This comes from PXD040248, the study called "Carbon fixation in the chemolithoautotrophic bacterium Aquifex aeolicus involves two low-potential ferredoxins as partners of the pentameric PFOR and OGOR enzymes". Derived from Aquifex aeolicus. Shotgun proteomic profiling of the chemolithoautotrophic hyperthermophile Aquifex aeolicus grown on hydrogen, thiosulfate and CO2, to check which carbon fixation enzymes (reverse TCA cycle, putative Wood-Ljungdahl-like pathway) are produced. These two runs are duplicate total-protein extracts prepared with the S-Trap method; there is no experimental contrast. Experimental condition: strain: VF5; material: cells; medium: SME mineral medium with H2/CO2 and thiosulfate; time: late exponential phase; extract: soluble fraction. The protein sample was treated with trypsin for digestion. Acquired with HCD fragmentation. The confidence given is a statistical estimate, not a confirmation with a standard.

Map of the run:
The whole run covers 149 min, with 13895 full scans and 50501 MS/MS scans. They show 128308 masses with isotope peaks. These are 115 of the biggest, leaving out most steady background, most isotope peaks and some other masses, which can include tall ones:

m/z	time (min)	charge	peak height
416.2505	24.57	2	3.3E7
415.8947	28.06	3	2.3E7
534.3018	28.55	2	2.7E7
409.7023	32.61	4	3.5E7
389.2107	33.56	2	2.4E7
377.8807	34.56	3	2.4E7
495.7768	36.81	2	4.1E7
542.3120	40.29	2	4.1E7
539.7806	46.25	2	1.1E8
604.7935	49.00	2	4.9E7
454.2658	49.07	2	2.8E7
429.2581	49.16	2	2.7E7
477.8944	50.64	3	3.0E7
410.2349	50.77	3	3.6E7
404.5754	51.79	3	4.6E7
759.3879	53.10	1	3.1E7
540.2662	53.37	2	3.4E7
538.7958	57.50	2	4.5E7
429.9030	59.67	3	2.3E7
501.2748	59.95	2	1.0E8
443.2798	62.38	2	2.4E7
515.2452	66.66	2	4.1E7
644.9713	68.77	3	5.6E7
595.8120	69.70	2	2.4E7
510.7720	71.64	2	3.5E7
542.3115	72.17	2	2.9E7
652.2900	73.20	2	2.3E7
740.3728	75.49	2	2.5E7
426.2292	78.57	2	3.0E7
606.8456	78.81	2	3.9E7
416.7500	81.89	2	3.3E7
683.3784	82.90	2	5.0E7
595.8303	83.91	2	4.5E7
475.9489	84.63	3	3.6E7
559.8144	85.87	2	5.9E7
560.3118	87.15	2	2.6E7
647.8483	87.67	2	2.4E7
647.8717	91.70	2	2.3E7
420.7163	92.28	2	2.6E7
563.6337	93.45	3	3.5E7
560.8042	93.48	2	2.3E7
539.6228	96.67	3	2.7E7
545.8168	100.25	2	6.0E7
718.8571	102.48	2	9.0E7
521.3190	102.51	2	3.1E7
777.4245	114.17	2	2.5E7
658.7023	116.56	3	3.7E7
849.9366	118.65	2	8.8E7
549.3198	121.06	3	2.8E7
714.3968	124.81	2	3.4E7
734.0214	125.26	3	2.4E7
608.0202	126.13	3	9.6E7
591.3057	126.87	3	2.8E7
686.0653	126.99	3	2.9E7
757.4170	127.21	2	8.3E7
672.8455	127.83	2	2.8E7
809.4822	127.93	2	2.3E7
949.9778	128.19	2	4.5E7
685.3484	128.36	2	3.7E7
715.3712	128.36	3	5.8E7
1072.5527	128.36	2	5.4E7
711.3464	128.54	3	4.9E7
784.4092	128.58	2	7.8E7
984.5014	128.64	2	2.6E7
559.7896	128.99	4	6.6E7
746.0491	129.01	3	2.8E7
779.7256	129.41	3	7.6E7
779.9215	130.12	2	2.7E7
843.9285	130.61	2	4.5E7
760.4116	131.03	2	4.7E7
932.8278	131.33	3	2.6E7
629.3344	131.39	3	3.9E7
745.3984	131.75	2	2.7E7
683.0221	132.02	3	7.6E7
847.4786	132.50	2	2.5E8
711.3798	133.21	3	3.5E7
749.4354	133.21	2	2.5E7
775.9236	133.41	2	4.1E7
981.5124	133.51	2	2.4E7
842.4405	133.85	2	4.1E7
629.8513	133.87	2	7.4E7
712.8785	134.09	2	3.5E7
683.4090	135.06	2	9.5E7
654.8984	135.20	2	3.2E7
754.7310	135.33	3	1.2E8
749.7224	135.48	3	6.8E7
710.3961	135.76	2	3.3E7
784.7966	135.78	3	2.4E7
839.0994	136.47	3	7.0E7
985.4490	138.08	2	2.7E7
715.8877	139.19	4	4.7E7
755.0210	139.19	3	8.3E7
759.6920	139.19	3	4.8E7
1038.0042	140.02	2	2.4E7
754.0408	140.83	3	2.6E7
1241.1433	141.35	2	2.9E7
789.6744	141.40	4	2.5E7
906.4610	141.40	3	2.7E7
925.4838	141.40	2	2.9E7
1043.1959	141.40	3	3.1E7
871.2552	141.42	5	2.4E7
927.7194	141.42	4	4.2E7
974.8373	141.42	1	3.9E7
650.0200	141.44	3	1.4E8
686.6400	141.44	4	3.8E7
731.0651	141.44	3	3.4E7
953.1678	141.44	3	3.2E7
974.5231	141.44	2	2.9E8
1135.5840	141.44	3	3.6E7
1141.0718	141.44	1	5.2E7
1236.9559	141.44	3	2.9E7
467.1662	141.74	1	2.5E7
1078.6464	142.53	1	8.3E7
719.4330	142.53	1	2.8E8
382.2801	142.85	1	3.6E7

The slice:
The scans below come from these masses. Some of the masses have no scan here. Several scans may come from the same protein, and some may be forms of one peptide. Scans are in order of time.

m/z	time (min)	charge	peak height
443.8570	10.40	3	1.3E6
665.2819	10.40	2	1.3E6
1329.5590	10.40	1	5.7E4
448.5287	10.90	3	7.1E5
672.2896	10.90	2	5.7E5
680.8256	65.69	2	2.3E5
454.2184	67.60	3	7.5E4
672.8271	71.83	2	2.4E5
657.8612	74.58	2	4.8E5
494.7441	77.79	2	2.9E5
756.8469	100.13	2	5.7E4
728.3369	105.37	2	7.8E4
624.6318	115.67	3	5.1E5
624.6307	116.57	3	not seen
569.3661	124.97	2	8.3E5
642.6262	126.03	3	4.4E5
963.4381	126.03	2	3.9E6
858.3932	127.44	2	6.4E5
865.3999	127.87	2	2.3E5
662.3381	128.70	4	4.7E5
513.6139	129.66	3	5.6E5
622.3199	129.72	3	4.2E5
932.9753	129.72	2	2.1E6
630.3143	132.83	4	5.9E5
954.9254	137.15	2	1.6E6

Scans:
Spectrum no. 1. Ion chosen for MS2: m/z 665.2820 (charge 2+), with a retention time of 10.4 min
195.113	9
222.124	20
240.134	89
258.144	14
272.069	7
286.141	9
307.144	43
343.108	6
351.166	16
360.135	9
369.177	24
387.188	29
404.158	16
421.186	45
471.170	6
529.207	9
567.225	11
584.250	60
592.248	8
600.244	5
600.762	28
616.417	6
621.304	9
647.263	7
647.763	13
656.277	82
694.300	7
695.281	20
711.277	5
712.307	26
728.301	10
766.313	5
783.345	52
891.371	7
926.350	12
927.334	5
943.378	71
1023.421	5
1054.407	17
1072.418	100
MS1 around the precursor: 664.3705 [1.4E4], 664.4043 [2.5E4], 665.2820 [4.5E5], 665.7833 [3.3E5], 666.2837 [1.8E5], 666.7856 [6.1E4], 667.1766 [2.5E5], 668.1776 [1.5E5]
Interpretation: EKEC(+57.02)AQYNC(+57.02)K [0.99]
Source protein: Ferredoxin oxidoreductase 2 subunit ForD (forD2, O67232)
Peak annotations: 240.134 (b2-H2O), 258.144 (b2), 307.144 (y2), 360.135 (internal C(+57.02)AQ), 369.177 (b3-H2O), 387.188 (b3), 404.158 (y3-NH3), 421.186 (y3), 529.207 (b4-H2O), 567.225 (y4-NH3), 584.250 (y4), 592.248 (y9-NH3 2+), 600.244 (b5-H2O), 600.762 (y9 2+), 656.277 (prec-H2O 2+), 695.281 (y5-NH3), 712.307 (y5), 728.301 (b6-H2O), 766.313 (y6-NH3), 783.345 (y6), 891.371 (b7-H2O), 926.350 (y7-NH3), 943.378 (y7), 1023.421 (b8), 1054.407 (y8-H2O), 1072.418 (y8)

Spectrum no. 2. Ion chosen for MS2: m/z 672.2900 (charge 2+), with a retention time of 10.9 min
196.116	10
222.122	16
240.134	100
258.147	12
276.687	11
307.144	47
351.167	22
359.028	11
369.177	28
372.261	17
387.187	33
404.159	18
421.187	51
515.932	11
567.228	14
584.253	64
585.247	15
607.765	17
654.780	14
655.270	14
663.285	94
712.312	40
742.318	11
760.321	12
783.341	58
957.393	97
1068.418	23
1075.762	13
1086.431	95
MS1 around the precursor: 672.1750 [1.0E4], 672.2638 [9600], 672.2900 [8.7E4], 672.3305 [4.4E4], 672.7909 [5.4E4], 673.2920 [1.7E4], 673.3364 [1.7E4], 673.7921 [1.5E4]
Compared with scan 1, this peptide measures about 14.02 Da heavier. The peaks in common include scan 1's b2, b3, y2, y3, y4, y5 and y6. Shifted by that mass, divided by the ion's charge: scan 1's y7 to 957.393, y8 to 1086.431, y9 2+ to 607.765.
Interpretation: EKEC(+71.04)AQYNC(+57.02)K [0.90]
Source protein: Ferredoxin oxidoreductase 2 subunit ForD (forD2, O67232)
Peak annotations: 240.134 (b2-H2O), 258.147 (b2), 307.144 (y2), 369.177 (b3-H2O), 387.187 (b3), 404.159 (y3-NH3), 421.187 (y3), 567.228 (y4-NH3), 584.253 (y4), 607.765 (y9 2+), 663.285 (prec-H2O 2+), 712.312 (y5), 742.318 (b6-H2O), 760.321 (b6), 783.341 (y6), 957.393 (y7), 1068.418 (y8-H2O), 1086.431 (y8)

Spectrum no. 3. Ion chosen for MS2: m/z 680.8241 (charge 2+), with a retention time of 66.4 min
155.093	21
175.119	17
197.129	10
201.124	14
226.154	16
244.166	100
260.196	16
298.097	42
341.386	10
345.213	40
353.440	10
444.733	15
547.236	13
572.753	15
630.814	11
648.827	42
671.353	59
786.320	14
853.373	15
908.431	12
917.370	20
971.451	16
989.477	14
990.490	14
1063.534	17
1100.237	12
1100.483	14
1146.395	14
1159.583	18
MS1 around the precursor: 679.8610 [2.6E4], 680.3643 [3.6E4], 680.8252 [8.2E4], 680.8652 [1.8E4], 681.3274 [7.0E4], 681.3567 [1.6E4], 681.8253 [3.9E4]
Interpretation: HC(+57.02)IEM(+15.99)VMVTPK [0.90]; alternatively HC(+57.02)IEMVM(+15.99)VTPK [0.10]
Source protein: Ferredoxin oxidoreductase 2 subunit ForD (forD2, O67232)
Peak annotations for the first candidate: 226.154 (y2-H2O), 244.166 (y2), 298.097 (b2), 345.213 (y3), 648.827 (prec-CH4SO 2+), 786.320 (b6), 853.373 (b7-CH4SO), 917.370 (b7), 1159.583 (y10-CH4SO)

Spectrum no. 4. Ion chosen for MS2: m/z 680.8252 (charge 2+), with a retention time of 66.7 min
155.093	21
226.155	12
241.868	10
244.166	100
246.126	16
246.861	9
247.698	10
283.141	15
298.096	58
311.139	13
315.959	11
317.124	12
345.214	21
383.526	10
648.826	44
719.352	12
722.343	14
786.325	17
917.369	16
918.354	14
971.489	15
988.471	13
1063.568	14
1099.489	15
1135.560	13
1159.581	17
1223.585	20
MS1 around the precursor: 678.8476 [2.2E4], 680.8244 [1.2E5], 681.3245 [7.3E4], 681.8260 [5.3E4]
Same precursor as scan 3 and at about the same time. Shared peaks include scan 3's b2, b6, b7, y2 and y3.
Interpretation: HC(+57.02)IEM(+15.99)VMVTPK [0.90]; alternatively HC(+57.02)IEMVM(+15.99)VTPK [0.10]
Source protein: Ferredoxin oxidoreductase 2 subunit ForD (forD2, O67232)
Peak annotations for the first candidate: 226.155 (y2-H2O), 244.166 (y2), 298.096 (b2), 345.214 (y3), 648.826 (prec-CH4SO 2+), 786.325 (b6), 917.369 (b7), 1159.581 (y10-CH4SO), 1223.585 (y10)

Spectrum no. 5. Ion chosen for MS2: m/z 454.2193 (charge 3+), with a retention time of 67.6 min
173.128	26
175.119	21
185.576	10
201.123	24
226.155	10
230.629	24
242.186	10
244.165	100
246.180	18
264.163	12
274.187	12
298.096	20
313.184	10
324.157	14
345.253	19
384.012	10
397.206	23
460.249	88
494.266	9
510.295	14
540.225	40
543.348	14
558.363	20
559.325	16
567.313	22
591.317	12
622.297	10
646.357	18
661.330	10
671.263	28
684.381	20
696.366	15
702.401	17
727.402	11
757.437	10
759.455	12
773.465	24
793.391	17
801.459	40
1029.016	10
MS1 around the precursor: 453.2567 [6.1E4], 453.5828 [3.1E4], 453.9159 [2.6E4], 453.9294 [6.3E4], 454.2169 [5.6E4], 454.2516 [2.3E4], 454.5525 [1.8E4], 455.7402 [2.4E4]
Interpretation: HC(+57.02)IEMVM(+15.99)VTPK [0.99]
Source protein: Ferredoxin oxidoreductase 2 subunit ForD (forD2, O67232)
Peak annotations: 226.155 (y2-H2O), 244.165 (y2), 298.096 (b2), 540.225 (b4), 591.317 (y5), 671.263 (b5)

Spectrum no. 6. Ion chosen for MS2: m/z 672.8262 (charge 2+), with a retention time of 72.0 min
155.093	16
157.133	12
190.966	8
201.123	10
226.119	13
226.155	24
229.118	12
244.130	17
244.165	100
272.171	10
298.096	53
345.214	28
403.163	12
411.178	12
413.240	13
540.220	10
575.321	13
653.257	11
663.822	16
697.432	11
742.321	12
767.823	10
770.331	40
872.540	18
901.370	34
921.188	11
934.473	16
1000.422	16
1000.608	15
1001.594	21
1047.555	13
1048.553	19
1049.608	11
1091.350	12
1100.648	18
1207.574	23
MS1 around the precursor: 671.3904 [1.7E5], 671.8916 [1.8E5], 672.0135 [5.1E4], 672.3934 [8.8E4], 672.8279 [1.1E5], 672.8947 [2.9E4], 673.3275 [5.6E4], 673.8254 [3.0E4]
Relative to scan 3, the neutral mass is about 16.00 Da lighter. Recurring here: scan 3's b2, y2 and y3. Moved by the same mass: scan 3's b6 to 770.331, b7 to 901.370.
Interpretation: HC(+57.02)IEMVMVTPK [0.99]
Source protein: Ferredoxin oxidoreductase 2 subunit ForD (forD2, O67232)
Peak annotations: 201.123 (internal VT), 226.155 (y2-H2O), 244.165 (y2), 298.096 (b2), 345.214 (y3), 403.163 (internal C(+57.02)IE), 411.178 (b3), 540.220 (b4), 575.321 (y5), 653.257 (b5-H2O), 663.822 (prec-H2O 2+), 770.331 (b6), 901.370 (b7), 934.473 (y8), 1047.555 (y9)

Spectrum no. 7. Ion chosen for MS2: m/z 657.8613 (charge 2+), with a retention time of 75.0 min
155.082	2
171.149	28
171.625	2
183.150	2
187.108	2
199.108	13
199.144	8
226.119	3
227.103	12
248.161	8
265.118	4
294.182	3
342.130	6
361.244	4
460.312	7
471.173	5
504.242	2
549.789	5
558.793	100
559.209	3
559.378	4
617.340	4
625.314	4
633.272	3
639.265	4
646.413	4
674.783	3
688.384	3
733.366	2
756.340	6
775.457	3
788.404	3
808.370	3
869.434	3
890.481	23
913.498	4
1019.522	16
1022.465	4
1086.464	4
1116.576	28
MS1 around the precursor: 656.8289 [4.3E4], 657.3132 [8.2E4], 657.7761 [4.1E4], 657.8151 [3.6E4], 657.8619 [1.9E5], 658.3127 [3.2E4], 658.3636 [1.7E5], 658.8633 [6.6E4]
Interpretation: VVPEDESVVLTK [0.99]
Source protein: Imidazole glycerol phosphate synthase subunit HisH (hisH, O66943)
Peak annotations: 171.149 (a2), 187.108 (internal SV), 199.108 (internal PE-CO), 199.144 (b2), 227.103 (internal PE), 248.161 (y2), 342.130 (internal PED), 361.244 (y3), 460.312 (y4), 471.173 (internal PEDE), 549.789 (y10-H2O 2+), 558.793 (y10 2+), 559.378 (y5), 646.413 (y6), 756.340 (b7), 775.457 (y7), 890.481 (y8), 1019.522 (y9), 1116.576 (y10)

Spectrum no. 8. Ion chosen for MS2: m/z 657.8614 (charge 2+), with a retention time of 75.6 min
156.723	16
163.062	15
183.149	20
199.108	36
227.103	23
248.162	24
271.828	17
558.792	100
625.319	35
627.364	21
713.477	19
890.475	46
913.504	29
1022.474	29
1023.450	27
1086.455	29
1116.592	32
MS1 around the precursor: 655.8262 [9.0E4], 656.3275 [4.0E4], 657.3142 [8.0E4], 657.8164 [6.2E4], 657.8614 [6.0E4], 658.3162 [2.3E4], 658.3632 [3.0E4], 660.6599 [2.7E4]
The same precursor as scan 7. The peaks in common include scan 7's y2, y8, y10 and y10 2+.
Interpretation: VVPEDESVVLTK [0.90]
Source protein: Imidazole glycerol phosphate synthase subunit HisH (hisH, O66943)
Peak annotations: 248.162 (y2), 558.792 (y10 2+), 890.475 (y8), 1116.592 (y10)

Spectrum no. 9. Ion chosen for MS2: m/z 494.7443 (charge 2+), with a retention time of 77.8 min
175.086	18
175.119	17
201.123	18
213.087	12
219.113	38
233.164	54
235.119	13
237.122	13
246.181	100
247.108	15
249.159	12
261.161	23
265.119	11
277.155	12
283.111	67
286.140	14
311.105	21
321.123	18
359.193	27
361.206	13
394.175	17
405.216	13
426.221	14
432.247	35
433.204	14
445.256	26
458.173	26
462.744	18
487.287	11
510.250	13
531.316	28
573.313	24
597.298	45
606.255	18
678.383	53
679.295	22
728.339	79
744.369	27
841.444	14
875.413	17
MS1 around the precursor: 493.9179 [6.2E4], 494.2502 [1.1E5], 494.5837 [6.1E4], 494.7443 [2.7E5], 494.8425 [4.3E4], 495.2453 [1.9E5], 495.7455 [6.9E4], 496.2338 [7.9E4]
Interpretation: M(+15.99)YFVADVK [0.99]
Source protein: Ferredoxin oxidoreductase 2 subunit ForD (forD2, O67232)
Peak annotations: 246.181 (y2), 247.108 (b2-CH4SO), 283.111 (a2), 286.140 (internal VAD), 311.105 (b2), 361.206 (y3), 394.175 (b3-CH4SO), 432.247 (y4), 433.204 (internal FVAD), 458.173 (b3), 462.744 (prec-CH4SO 2+), 531.316 (y5), 678.383 (y6), 841.444 (y7)

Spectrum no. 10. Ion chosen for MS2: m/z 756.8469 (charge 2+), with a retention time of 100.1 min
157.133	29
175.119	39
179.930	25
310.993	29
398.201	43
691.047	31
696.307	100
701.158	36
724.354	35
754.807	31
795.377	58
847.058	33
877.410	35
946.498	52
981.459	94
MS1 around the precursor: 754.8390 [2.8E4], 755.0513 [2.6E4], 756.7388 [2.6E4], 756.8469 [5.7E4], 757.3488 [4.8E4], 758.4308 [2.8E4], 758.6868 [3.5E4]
Interpretation: ASTNSAWVWYD(+57.02)R [0.40]
Source protein: Ferredoxin oxidoreductase 2 subunit ForD (forD2, O67232), if the peptide is right
Peak annotations: 175.119 (y1), 696.307 (y4), 795.377 (y5), 981.459 (y6)

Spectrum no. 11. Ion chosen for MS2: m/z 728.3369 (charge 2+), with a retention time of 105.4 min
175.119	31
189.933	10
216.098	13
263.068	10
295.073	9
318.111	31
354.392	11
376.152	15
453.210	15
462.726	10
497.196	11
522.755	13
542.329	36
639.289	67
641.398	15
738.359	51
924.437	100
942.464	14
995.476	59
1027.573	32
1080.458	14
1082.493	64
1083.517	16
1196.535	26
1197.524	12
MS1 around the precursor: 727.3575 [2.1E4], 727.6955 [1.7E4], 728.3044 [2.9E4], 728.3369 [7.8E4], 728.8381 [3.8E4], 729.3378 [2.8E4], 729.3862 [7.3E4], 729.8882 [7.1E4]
Interpretation: ASTNSAWVWYDR [0.99]
Source protein: Ferredoxin oxidoreductase 2 subunit ForD (forD2, O67232)
Peak annotations: 175.119 (y1), 216.098 (internal TN), 453.210 (y3), 462.726 (y6 2+), 639.289 (y4), 738.359 (y5), 924.437 (y6), 995.476 (y7)

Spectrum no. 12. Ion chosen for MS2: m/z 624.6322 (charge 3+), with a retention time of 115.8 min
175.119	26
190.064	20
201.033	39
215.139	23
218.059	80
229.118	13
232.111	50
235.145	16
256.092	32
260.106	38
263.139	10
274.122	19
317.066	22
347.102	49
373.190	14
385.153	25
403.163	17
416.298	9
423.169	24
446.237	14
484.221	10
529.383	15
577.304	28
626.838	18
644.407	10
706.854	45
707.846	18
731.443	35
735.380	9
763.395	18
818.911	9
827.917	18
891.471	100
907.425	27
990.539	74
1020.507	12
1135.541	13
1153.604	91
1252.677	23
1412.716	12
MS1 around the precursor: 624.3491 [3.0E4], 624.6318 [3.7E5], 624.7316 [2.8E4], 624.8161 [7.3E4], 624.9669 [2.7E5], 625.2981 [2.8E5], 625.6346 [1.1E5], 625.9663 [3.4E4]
Interpretation: GC(+57.02)EIC(+57.02)VYVC(+57.02)SDLLKR [0.99]
Source protein: Ferredoxin oxidoreductase 2 subunit ForD (forD2, O67232)
Peak annotations: 175.119 (y1), 190.064 (a2), 218.059 (b2), 229.118 (internal DL), 232.111 (internal C(+57.02)V-CO), 235.145 (internal VY-CO), 260.106 (internal C(+57.02)V), 263.139 (internal VY), 274.122 (internal IC(+57.02)), 347.102 (b3), 373.190 (internal IC(+57.02)V), 385.153 (internal C(+57.02)EI-H2O), 403.163 (internal C(+57.02)EI), 416.298 (y3), 423.169 (internal C(+57.02)VY), 446.237 (y7 2+), 529.383 (y4), 577.304 (y9 2+), 626.838 (y10 2+), 644.407 (y5), 706.854 (y11 2+), 731.443 (y6), 763.395 (y12 2+), 818.911 (y13-H2O 2+), 827.917 (y13 2+), 891.471 (y7), 990.539 (y8), 1153.604 (y9), 1252.677 (y10)

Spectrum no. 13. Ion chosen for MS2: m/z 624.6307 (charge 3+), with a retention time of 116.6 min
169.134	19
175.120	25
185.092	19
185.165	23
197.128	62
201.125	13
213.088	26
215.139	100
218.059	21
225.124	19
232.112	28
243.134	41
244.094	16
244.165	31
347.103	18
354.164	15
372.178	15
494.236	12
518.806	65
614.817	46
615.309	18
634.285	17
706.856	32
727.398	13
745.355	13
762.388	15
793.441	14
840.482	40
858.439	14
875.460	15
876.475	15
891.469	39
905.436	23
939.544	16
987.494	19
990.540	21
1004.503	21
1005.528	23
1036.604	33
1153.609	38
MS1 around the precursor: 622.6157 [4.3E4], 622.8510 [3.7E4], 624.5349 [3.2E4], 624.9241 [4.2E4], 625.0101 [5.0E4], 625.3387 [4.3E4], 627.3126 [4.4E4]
The same precursor as scan 12. Recurring here: that scan's b2, b3, y1, y7, y8, y9 and y11 2+.
Interpretation: GC(+57.02)EIC(+57.02)VYVC(+57.02)SDLLKR [0.99]
Source protein: Ferredoxin oxidoreductase 2 subunit ForD (forD2, O67232)
Peak annotations: 175.120 (y1), 218.059 (b2), 347.103 (b3), 706.856 (y11 2+), 891.469 (y7), 990.540 (y8), 1153.609 (y9)

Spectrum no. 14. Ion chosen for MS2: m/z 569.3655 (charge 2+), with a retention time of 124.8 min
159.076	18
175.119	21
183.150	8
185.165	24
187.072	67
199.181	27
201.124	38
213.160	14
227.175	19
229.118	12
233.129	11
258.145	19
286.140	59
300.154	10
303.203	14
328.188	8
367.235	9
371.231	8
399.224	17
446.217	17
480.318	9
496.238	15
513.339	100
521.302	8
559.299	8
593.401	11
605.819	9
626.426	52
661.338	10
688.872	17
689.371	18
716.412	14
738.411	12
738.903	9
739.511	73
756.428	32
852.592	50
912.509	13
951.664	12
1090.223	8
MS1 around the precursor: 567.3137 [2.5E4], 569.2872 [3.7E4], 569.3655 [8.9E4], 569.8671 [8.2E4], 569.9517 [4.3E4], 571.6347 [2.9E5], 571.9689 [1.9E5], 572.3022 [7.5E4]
Interpretation: GEVILLPLGVK [0.99]
Source protein: Imidazole glycerol phosphate synthase subunit HisH (hisH, O66943)
Peak annotations: 159.076 (a2), 185.165 (internal VI-CO), 187.072 (b2), 199.181 (internal IL-CO), 201.124 (internal EV-CO), 213.160 (internal VI), 227.175 (internal IL), 229.118 (internal EV), 258.145 (a3), 286.140 (b3), 303.203 (y3), 367.235 (internal PLGV), 371.231 (a4), 399.224 (b4), 513.339 (y5), 626.426 (y6), 739.511 (y7), 852.592 (y8), 951.664 (y9)

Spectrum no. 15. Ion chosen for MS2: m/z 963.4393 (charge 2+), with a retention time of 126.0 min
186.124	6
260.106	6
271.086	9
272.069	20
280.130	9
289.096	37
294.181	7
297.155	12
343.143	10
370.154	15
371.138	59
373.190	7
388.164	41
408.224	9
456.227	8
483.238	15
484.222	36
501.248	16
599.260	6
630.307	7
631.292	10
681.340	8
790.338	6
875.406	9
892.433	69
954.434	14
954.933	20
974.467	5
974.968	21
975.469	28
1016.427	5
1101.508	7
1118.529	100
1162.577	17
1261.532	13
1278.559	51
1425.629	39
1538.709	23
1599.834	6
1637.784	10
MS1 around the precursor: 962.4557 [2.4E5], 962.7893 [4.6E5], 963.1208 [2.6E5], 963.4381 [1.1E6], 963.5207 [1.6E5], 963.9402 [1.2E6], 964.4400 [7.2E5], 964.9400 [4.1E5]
Interpretation: QC(+57.02)VLFC(+57.02)PEPNC(+57.02)LNFK [0.99]
Source protein: Ferredoxin oxidoreductase 2 subunit ForD (forD2, O67232)
Peak annotations: 260.106 (internal C(+57.02)V), 271.086 (b2-H2O), 272.069 (b2-NH3), 289.096 (b2), 294.181 (y2), 370.154 (b3-H2O), 371.138 (b3-NH3), 373.190 (internal C(+57.02)VL), 388.164 (b3), 408.224 (y3), 483.238 (b4-H2O), 484.222 (b4-NH3), 501.248 (b4), 599.260 (internal PNC(+57.02)LN), 630.307 (b5-H2O), 631.292 (b5-NH3), 681.340 (y5), 790.338 (b6-H2O), 875.406 (y7-NH3), 892.433 (y7), 954.434 (prec-H2O 2+), 954.933 (prec-NH3 2+), 1016.427 (b8-H2O), 1101.508 (y9-NH3), 1118.529 (y9), 1261.532 (y10-NH3), 1278.559 (y10), 1425.629 (y11), 1538.709 (y12), 1637.784 (y13)

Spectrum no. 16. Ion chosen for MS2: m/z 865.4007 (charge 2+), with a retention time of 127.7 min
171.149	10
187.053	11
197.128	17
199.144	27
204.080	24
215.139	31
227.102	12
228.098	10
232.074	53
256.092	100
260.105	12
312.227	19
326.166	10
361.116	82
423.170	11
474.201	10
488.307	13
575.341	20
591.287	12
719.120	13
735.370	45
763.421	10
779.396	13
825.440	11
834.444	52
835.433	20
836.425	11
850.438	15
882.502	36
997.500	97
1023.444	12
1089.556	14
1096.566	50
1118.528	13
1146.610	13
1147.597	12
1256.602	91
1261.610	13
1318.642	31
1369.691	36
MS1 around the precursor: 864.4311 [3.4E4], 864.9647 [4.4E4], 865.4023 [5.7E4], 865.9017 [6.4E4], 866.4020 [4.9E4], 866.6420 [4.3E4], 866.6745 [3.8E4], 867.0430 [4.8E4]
Interpretation: GC(+71.04)EIC(+57.02)VYVC(+57.02)SDLLK [0.75]
Source protein: Ferredoxin oxidoreductase 2 subunit ForD (forD2, O67232), if the peptide is right
Peak annotations: 204.080 (a2), 232.074 (b2), 260.105 (internal C(+57.02)V), 361.116 (b3), 423.170 (internal C(+57.02)VY), 474.201 (b4), 488.307 (y4), 575.341 (y5), 735.370 (y6), 834.444 (y7), 997.500 (y8), 1096.566 (y9), 1256.602 (y10), 1369.691 (y11)

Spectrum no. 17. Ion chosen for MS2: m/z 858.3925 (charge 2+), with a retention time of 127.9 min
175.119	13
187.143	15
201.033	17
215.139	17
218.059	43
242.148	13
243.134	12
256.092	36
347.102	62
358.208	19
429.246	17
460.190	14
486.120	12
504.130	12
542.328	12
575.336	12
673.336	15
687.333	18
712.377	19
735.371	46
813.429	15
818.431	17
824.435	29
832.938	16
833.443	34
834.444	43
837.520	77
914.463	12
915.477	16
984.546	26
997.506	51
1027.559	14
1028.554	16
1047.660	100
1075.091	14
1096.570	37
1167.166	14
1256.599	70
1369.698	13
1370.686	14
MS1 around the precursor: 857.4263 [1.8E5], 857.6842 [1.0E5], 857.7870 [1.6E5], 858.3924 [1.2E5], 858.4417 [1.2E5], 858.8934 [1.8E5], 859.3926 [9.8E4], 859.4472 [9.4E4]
Relative to scan 13, the neutral mass is about 156.10 Da lighter. The peaks in common include that scan's b2 and b3. Moved by the same mass: scan 13's y7 to 735.371 (y6 here), y8 to 834.444 (y7 here), y9 to 997.506 (y8 here).
Interpretation: GC(+57.02)EIC(+57.02)VYVC(+57.02)SDLLK [0.99]
Source protein: Ferredoxin oxidoreductase 2 subunit ForD (forD2, O67232)
Peak annotations: 218.059 (b2), 347.102 (b3), 460.190 (b4), 575.336 (y5), 735.371 (y6), 834.444 (y7), 997.506 (y8), 1096.570 (y9), 1256.599 (y10), 1369.698 (y11)

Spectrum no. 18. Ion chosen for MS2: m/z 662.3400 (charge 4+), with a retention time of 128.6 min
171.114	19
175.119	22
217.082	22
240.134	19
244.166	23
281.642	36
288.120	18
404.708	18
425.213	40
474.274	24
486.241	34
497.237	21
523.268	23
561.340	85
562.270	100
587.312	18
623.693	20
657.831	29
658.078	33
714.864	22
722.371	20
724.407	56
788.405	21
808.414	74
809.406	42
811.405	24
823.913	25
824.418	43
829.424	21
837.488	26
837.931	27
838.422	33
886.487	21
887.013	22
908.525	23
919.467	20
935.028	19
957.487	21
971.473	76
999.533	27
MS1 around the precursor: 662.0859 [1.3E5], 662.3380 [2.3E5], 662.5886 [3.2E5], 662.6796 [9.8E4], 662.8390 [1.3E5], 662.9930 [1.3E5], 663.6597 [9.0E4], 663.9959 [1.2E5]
Interpretation: KESEILEGLKEGDFVYFVHSYR as its M+1 isotope [0.90]
Source protein: Imidazole glycerol phosphate synthase subunit HisH (hisH, O66943)
Peak annotations: 171.114 (internal GL), 175.119 (y1), 217.082 (internal ES), 240.134 (b2-H2O), 281.642 (y4 2+), 404.708 (y6 2+), 425.213 (y3), 486.241 (y7 2+), 562.270 (y4), 587.312 (b5), 657.831 (prec-NH3 4+), 658.078 (prec-NH3 4+ M+1), 714.864 (b13 2+), 788.405 (b14 2+), 808.414 (y6), 823.913 (y13 2+), 824.418 (b21 3+), 829.424 (b7), 837.931 (b15 2+), 919.467 (b16 2+), 971.473 (y7), 999.533 (b9)

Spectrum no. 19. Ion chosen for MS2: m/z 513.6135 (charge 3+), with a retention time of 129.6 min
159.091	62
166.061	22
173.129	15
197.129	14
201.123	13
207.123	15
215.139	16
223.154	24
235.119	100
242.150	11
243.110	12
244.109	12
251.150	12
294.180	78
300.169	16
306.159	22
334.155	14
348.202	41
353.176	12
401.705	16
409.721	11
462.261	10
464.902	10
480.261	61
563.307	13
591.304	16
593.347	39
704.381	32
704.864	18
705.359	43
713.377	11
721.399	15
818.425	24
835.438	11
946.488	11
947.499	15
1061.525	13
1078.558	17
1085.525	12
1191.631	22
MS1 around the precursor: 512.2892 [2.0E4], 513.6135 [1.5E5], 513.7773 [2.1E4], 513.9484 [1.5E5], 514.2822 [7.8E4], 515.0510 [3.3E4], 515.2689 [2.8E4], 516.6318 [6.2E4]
Interpretation: IPHIGWNQLWFK [0.99]
Source protein: Imidazole glycerol phosphate synthase subunit HisH (hisH, O66943)
Peak annotations: 159.091 (W immonium), 207.123 (internal PH-CO), 223.154 (internal HI-CO), 235.119 (internal PH), 242.150 (internal QL), 243.110 (internal NQ), 244.109 (internal GW), 251.150 (internal HI), 294.180 (y2), 300.169 (internal LW), 306.159 (internal WF-CO), 334.155 (internal WF), 348.202 (b3), 409.721 (b7 2+), 480.261 (y3), 591.304 (internal PHIGW), 593.347 (y4), 704.381 (b6), 704.864 (y11-NH3 2+), 713.377 (y11 2+), 721.399 (y5), 818.425 (b7), 835.438 (y6), 946.488 (b8), 1061.525 (y8-NH3), 1078.558 (y8), 1191.631 (y9)

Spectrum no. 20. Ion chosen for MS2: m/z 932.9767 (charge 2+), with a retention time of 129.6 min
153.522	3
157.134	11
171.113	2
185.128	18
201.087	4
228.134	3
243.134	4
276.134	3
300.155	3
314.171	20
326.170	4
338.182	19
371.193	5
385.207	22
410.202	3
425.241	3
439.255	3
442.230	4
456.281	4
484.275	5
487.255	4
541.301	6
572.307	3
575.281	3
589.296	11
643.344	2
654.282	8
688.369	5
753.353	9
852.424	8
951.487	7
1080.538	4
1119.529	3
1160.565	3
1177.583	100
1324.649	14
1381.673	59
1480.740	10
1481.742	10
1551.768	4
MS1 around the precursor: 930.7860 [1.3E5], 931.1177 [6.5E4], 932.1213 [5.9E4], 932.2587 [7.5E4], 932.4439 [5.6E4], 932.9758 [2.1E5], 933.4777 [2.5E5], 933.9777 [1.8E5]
Interpretation: ALEAVGFPEVVVSNDYR [0.99]
Source protein: Imidazole glycerol phosphate synthase subunit HisH (hisH, O66943)
Peak annotations: 157.134 (a2), 171.113 (internal AV), 185.128 (b2), 201.087 (internal EA), 228.134 (internal AVG), 243.134 (internal LE), 300.155 (internal EAV), 314.171 (b3), 326.170 (internal PEV), 338.182 (y2), 385.207 (b4), 425.241 (internal PEVV), 456.281 (a5), 484.275 (b5), 541.301 (b6), 589.296 (y10 2+), 654.282 (y5), 688.369 (b7), 753.353 (y6), 852.424 (y7), 951.487 (y8), 1080.538 (y9), 1160.565 (y10-NH3), 1177.583 (y10), 1324.649 (y11), 1381.673 (y12), 1480.740 (y13), 1481.742 (y13 M+1), 1551.768 (y14)

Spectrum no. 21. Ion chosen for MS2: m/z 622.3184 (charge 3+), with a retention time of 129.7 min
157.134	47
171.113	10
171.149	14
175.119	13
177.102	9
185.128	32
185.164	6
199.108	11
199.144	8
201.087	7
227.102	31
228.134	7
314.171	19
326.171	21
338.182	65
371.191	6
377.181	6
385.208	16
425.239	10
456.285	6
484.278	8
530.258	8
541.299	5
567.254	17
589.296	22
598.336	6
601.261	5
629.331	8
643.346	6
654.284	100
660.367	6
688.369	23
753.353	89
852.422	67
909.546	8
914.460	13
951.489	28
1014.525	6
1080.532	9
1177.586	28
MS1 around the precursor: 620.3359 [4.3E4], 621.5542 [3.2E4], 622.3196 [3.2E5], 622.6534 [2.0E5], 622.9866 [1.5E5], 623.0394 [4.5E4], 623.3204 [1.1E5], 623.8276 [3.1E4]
The same neutral mass as scan 20, in a different charge state and at about the same time. Shared peaks include that scan's y2, y5, y6, y7, y8, y9, y10 and y10 2+.
Interpretation: ALEAVGFPEVVVSNDYR [0.99]
Source protein: Imidazole glycerol phosphate synthase subunit HisH (hisH, O66943)
Peak annotations: 157.134 (a2), 171.113 (internal AV), 171.149 (internal VV-CO), 175.119 (y1), 185.128 (b2), 199.108 (internal PE-CO), 199.144 (internal VV), 201.087 (internal EA), 227.102 (internal PE), 228.134 (internal AVG), 314.171 (b3), 326.171 (internal PEV), 338.182 (y2), 377.181 (y6 2+), 385.208 (b4), 425.239 (internal PEVV), 456.285 (a5), 484.278 (b5), 541.299 (b6), 567.254 (y4), 589.296 (y10 2+), 654.284 (y5), 660.367 (a7), 688.369 (b7), 753.353 (y6), 852.422 (y7), 914.460 (b9), 951.489 (y8), 1080.532 (y9), 1177.586 (y10)

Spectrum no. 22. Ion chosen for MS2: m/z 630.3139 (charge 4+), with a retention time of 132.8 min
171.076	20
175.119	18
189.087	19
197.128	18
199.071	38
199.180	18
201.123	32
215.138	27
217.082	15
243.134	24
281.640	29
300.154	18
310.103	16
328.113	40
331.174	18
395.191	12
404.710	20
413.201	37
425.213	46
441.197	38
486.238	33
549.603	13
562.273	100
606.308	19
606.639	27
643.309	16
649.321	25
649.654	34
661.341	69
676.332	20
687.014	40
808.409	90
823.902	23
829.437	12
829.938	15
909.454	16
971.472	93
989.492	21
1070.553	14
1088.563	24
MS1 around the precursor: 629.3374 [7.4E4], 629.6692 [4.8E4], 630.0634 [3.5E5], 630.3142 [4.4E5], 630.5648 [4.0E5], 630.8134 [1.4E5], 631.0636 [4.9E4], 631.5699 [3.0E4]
Interpretation: ESEILEGLKEGDFVYFVHSYR as its M+1 isotope [0.99]
Source protein: Imidazole glycerol phosphate synthase subunit HisH (hisH, O66943)
Peak annotations: 175.119 (y1), 189.087 (a2), 199.071 (b2-H2O), 215.138 (internal EI-CO), 217.082 (b2), 243.134 (internal EI), 281.640 (y4 2+), 300.154 (internal LEG), 328.113 (b3-H2O), 331.174 (y5 2+), 404.710 (y6 2+), 425.213 (y3), 441.197 (b4-H2O), 486.238 (y7 2+), 549.603 (y13 3+), 562.273 (y4), 606.308 (y15 3+), 606.639 (y15 3+ M+1), 649.321 (y16 3+), 649.654 (y16 3+ M+1), 661.341 (y5), 687.014 (y17 3+), 808.409 (y6), 823.902 (y13 2+), 971.472 (y7)

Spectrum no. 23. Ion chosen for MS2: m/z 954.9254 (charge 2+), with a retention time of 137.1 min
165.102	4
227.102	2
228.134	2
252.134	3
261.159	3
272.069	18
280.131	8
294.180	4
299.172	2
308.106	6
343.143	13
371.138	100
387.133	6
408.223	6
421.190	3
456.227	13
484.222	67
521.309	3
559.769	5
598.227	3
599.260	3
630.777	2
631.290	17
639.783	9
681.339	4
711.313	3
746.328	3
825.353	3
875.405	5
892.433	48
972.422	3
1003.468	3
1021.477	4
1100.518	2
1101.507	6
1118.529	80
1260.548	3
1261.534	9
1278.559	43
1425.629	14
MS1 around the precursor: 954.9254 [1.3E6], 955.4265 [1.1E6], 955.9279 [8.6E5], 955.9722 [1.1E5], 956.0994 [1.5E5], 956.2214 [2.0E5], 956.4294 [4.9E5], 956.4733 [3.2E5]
Compared with scan 15, the neutral mass is about 17.03 Da lighter. Recurring here: scan 15's y2, y3, y5, y7, y9, y10 and y11. Moved by the same mass: that scan's b2 to 272.069, b3 to 371.138, b4 to 484.222.
Interpretation: (-17.03)-QC(+57.02)VLFC(+57.02)PEPNC(+57.02)LNFK [0.99]
Source protein: Ferredoxin oxidoreductase 2 subunit ForD (forD2, O67232)
Peak annotations: 227.102 (internal PE), 228.134 (internal LN), 261.159 (internal LF), 272.069 (b2), 294.180 (y2), 308.106 (internal FC(+57.02)), 343.143 (a3), 371.138 (b3), 387.133 (internal C(+57.02)PE), 408.223 (y3), 421.190 (internal LFC(+57.02)), 456.227 (a4), 484.222 (b4), 521.309 (y4), 559.769 (y9 2+), 598.227 (internal PEPNC(+57.02)), 599.260 (internal PNC(+57.02)LN), 630.777 (y10-H2O 2+), 631.290 (b5), 639.783 (y10 2+), 681.339 (y5), 711.313 (internal PEPNC(+57.02)L), 746.328 (internal PNC(+57.02)LNF), 875.405 (y7-NH3), 892.433 (y7), 1003.468 (y8-H2O), 1021.477 (y8), 1100.518 (y9-H2O), 1101.507 (y9-NH3), 1118.529 (y9), 1260.548 (y10-H2O), 1261.534 (y10-NH3), 1278.559 (y10), 1425.629 (y11)

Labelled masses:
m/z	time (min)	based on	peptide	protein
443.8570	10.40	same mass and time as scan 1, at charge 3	EKEC(+57.02)AQYNC(+57.02)K	forD2
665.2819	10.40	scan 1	EKEC(+57.02)AQYNC(+57.02)K	forD2
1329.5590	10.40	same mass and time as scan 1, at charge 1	EKEC(+57.02)AQYNC(+57.02)K	forD2
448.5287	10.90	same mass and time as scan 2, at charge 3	EKEC(+71.04)AQYNC(+57.02)K	forD2
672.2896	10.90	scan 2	EKEC(+71.04)AQYNC(+57.02)K	forD2
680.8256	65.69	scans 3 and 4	HC(+57.02)IEM(+15.99)VMVTPK (site uncertain)	forD2
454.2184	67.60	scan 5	HC(+57.02)IEMVM(+15.99)VTPK	forD2
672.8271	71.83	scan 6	HC(+57.02)IEMVMVTPK	forD2
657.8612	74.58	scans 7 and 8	VVPEDESVVLTK	hisH
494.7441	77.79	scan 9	M(+15.99)YFVADVK	forD2
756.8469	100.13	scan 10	ASTNSAWVWYD(+57.02)R (only a guess)	forD2, if the peptide is right
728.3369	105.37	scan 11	ASTNSAWVWYDR	forD2
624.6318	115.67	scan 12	GC(+57.02)EIC(+57.02)VYVC(+57.02)SDLLKR	forD2
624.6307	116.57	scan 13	GC(+57.02)EIC(+57.02)VYVC(+57.02)SDLLKR	forD2
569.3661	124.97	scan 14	GEVILLPLGVK	hisH
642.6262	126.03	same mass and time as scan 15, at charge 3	QC(+57.02)VLFC(+57.02)PEPNC(+57.02)LNFK	forD2
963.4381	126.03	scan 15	QC(+57.02)VLFC(+57.02)PEPNC(+57.02)LNFK	forD2
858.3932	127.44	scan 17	GC(+57.02)EIC(+57.02)VYVC(+57.02)SDLLK	forD2
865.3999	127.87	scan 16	GC(+71.04)EIC(+57.02)VYVC(+57.02)SDLLK (uncertain)	forD2, if the peptide is right
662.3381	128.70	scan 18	KESEILEGLKEGDFVYFVHSYR as its M+1 isotope	hisH
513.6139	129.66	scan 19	IPHIGWNQLWFK	hisH
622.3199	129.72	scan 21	ALEAVGFPEVVVSNDYR	hisH
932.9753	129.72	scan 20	ALEAVGFPEVVVSNDYR	hisH
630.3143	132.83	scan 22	ESEILEGLKEGDFVYFVHSYR as its M+1 isotope	hisH
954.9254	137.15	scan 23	(-17.03)-QC(+57.02)VLFC(+57.02)PEPNC(+57.02)LNFK	forD2

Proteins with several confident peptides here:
- Scans 1, 2, 3, 4, 5, 6, 9, 11, 12, 13, 15, 17 and 23: 7 peptides of Ferredoxin oxidoreductase 2 subunit ForD (forD2, O67232). These scans cover residues 1-45 and 48-73 of its 78 residues. Scans 10 and 16 may belong here too.
- Scans 7, 8, 14, 18, 19, 20, 21 and 22: 6 peptides of Imidazole glycerol phosphate synthase subunit HisH (hisH, O66943). These scans cover residues 19-35 and 105-161 of its 207 residues.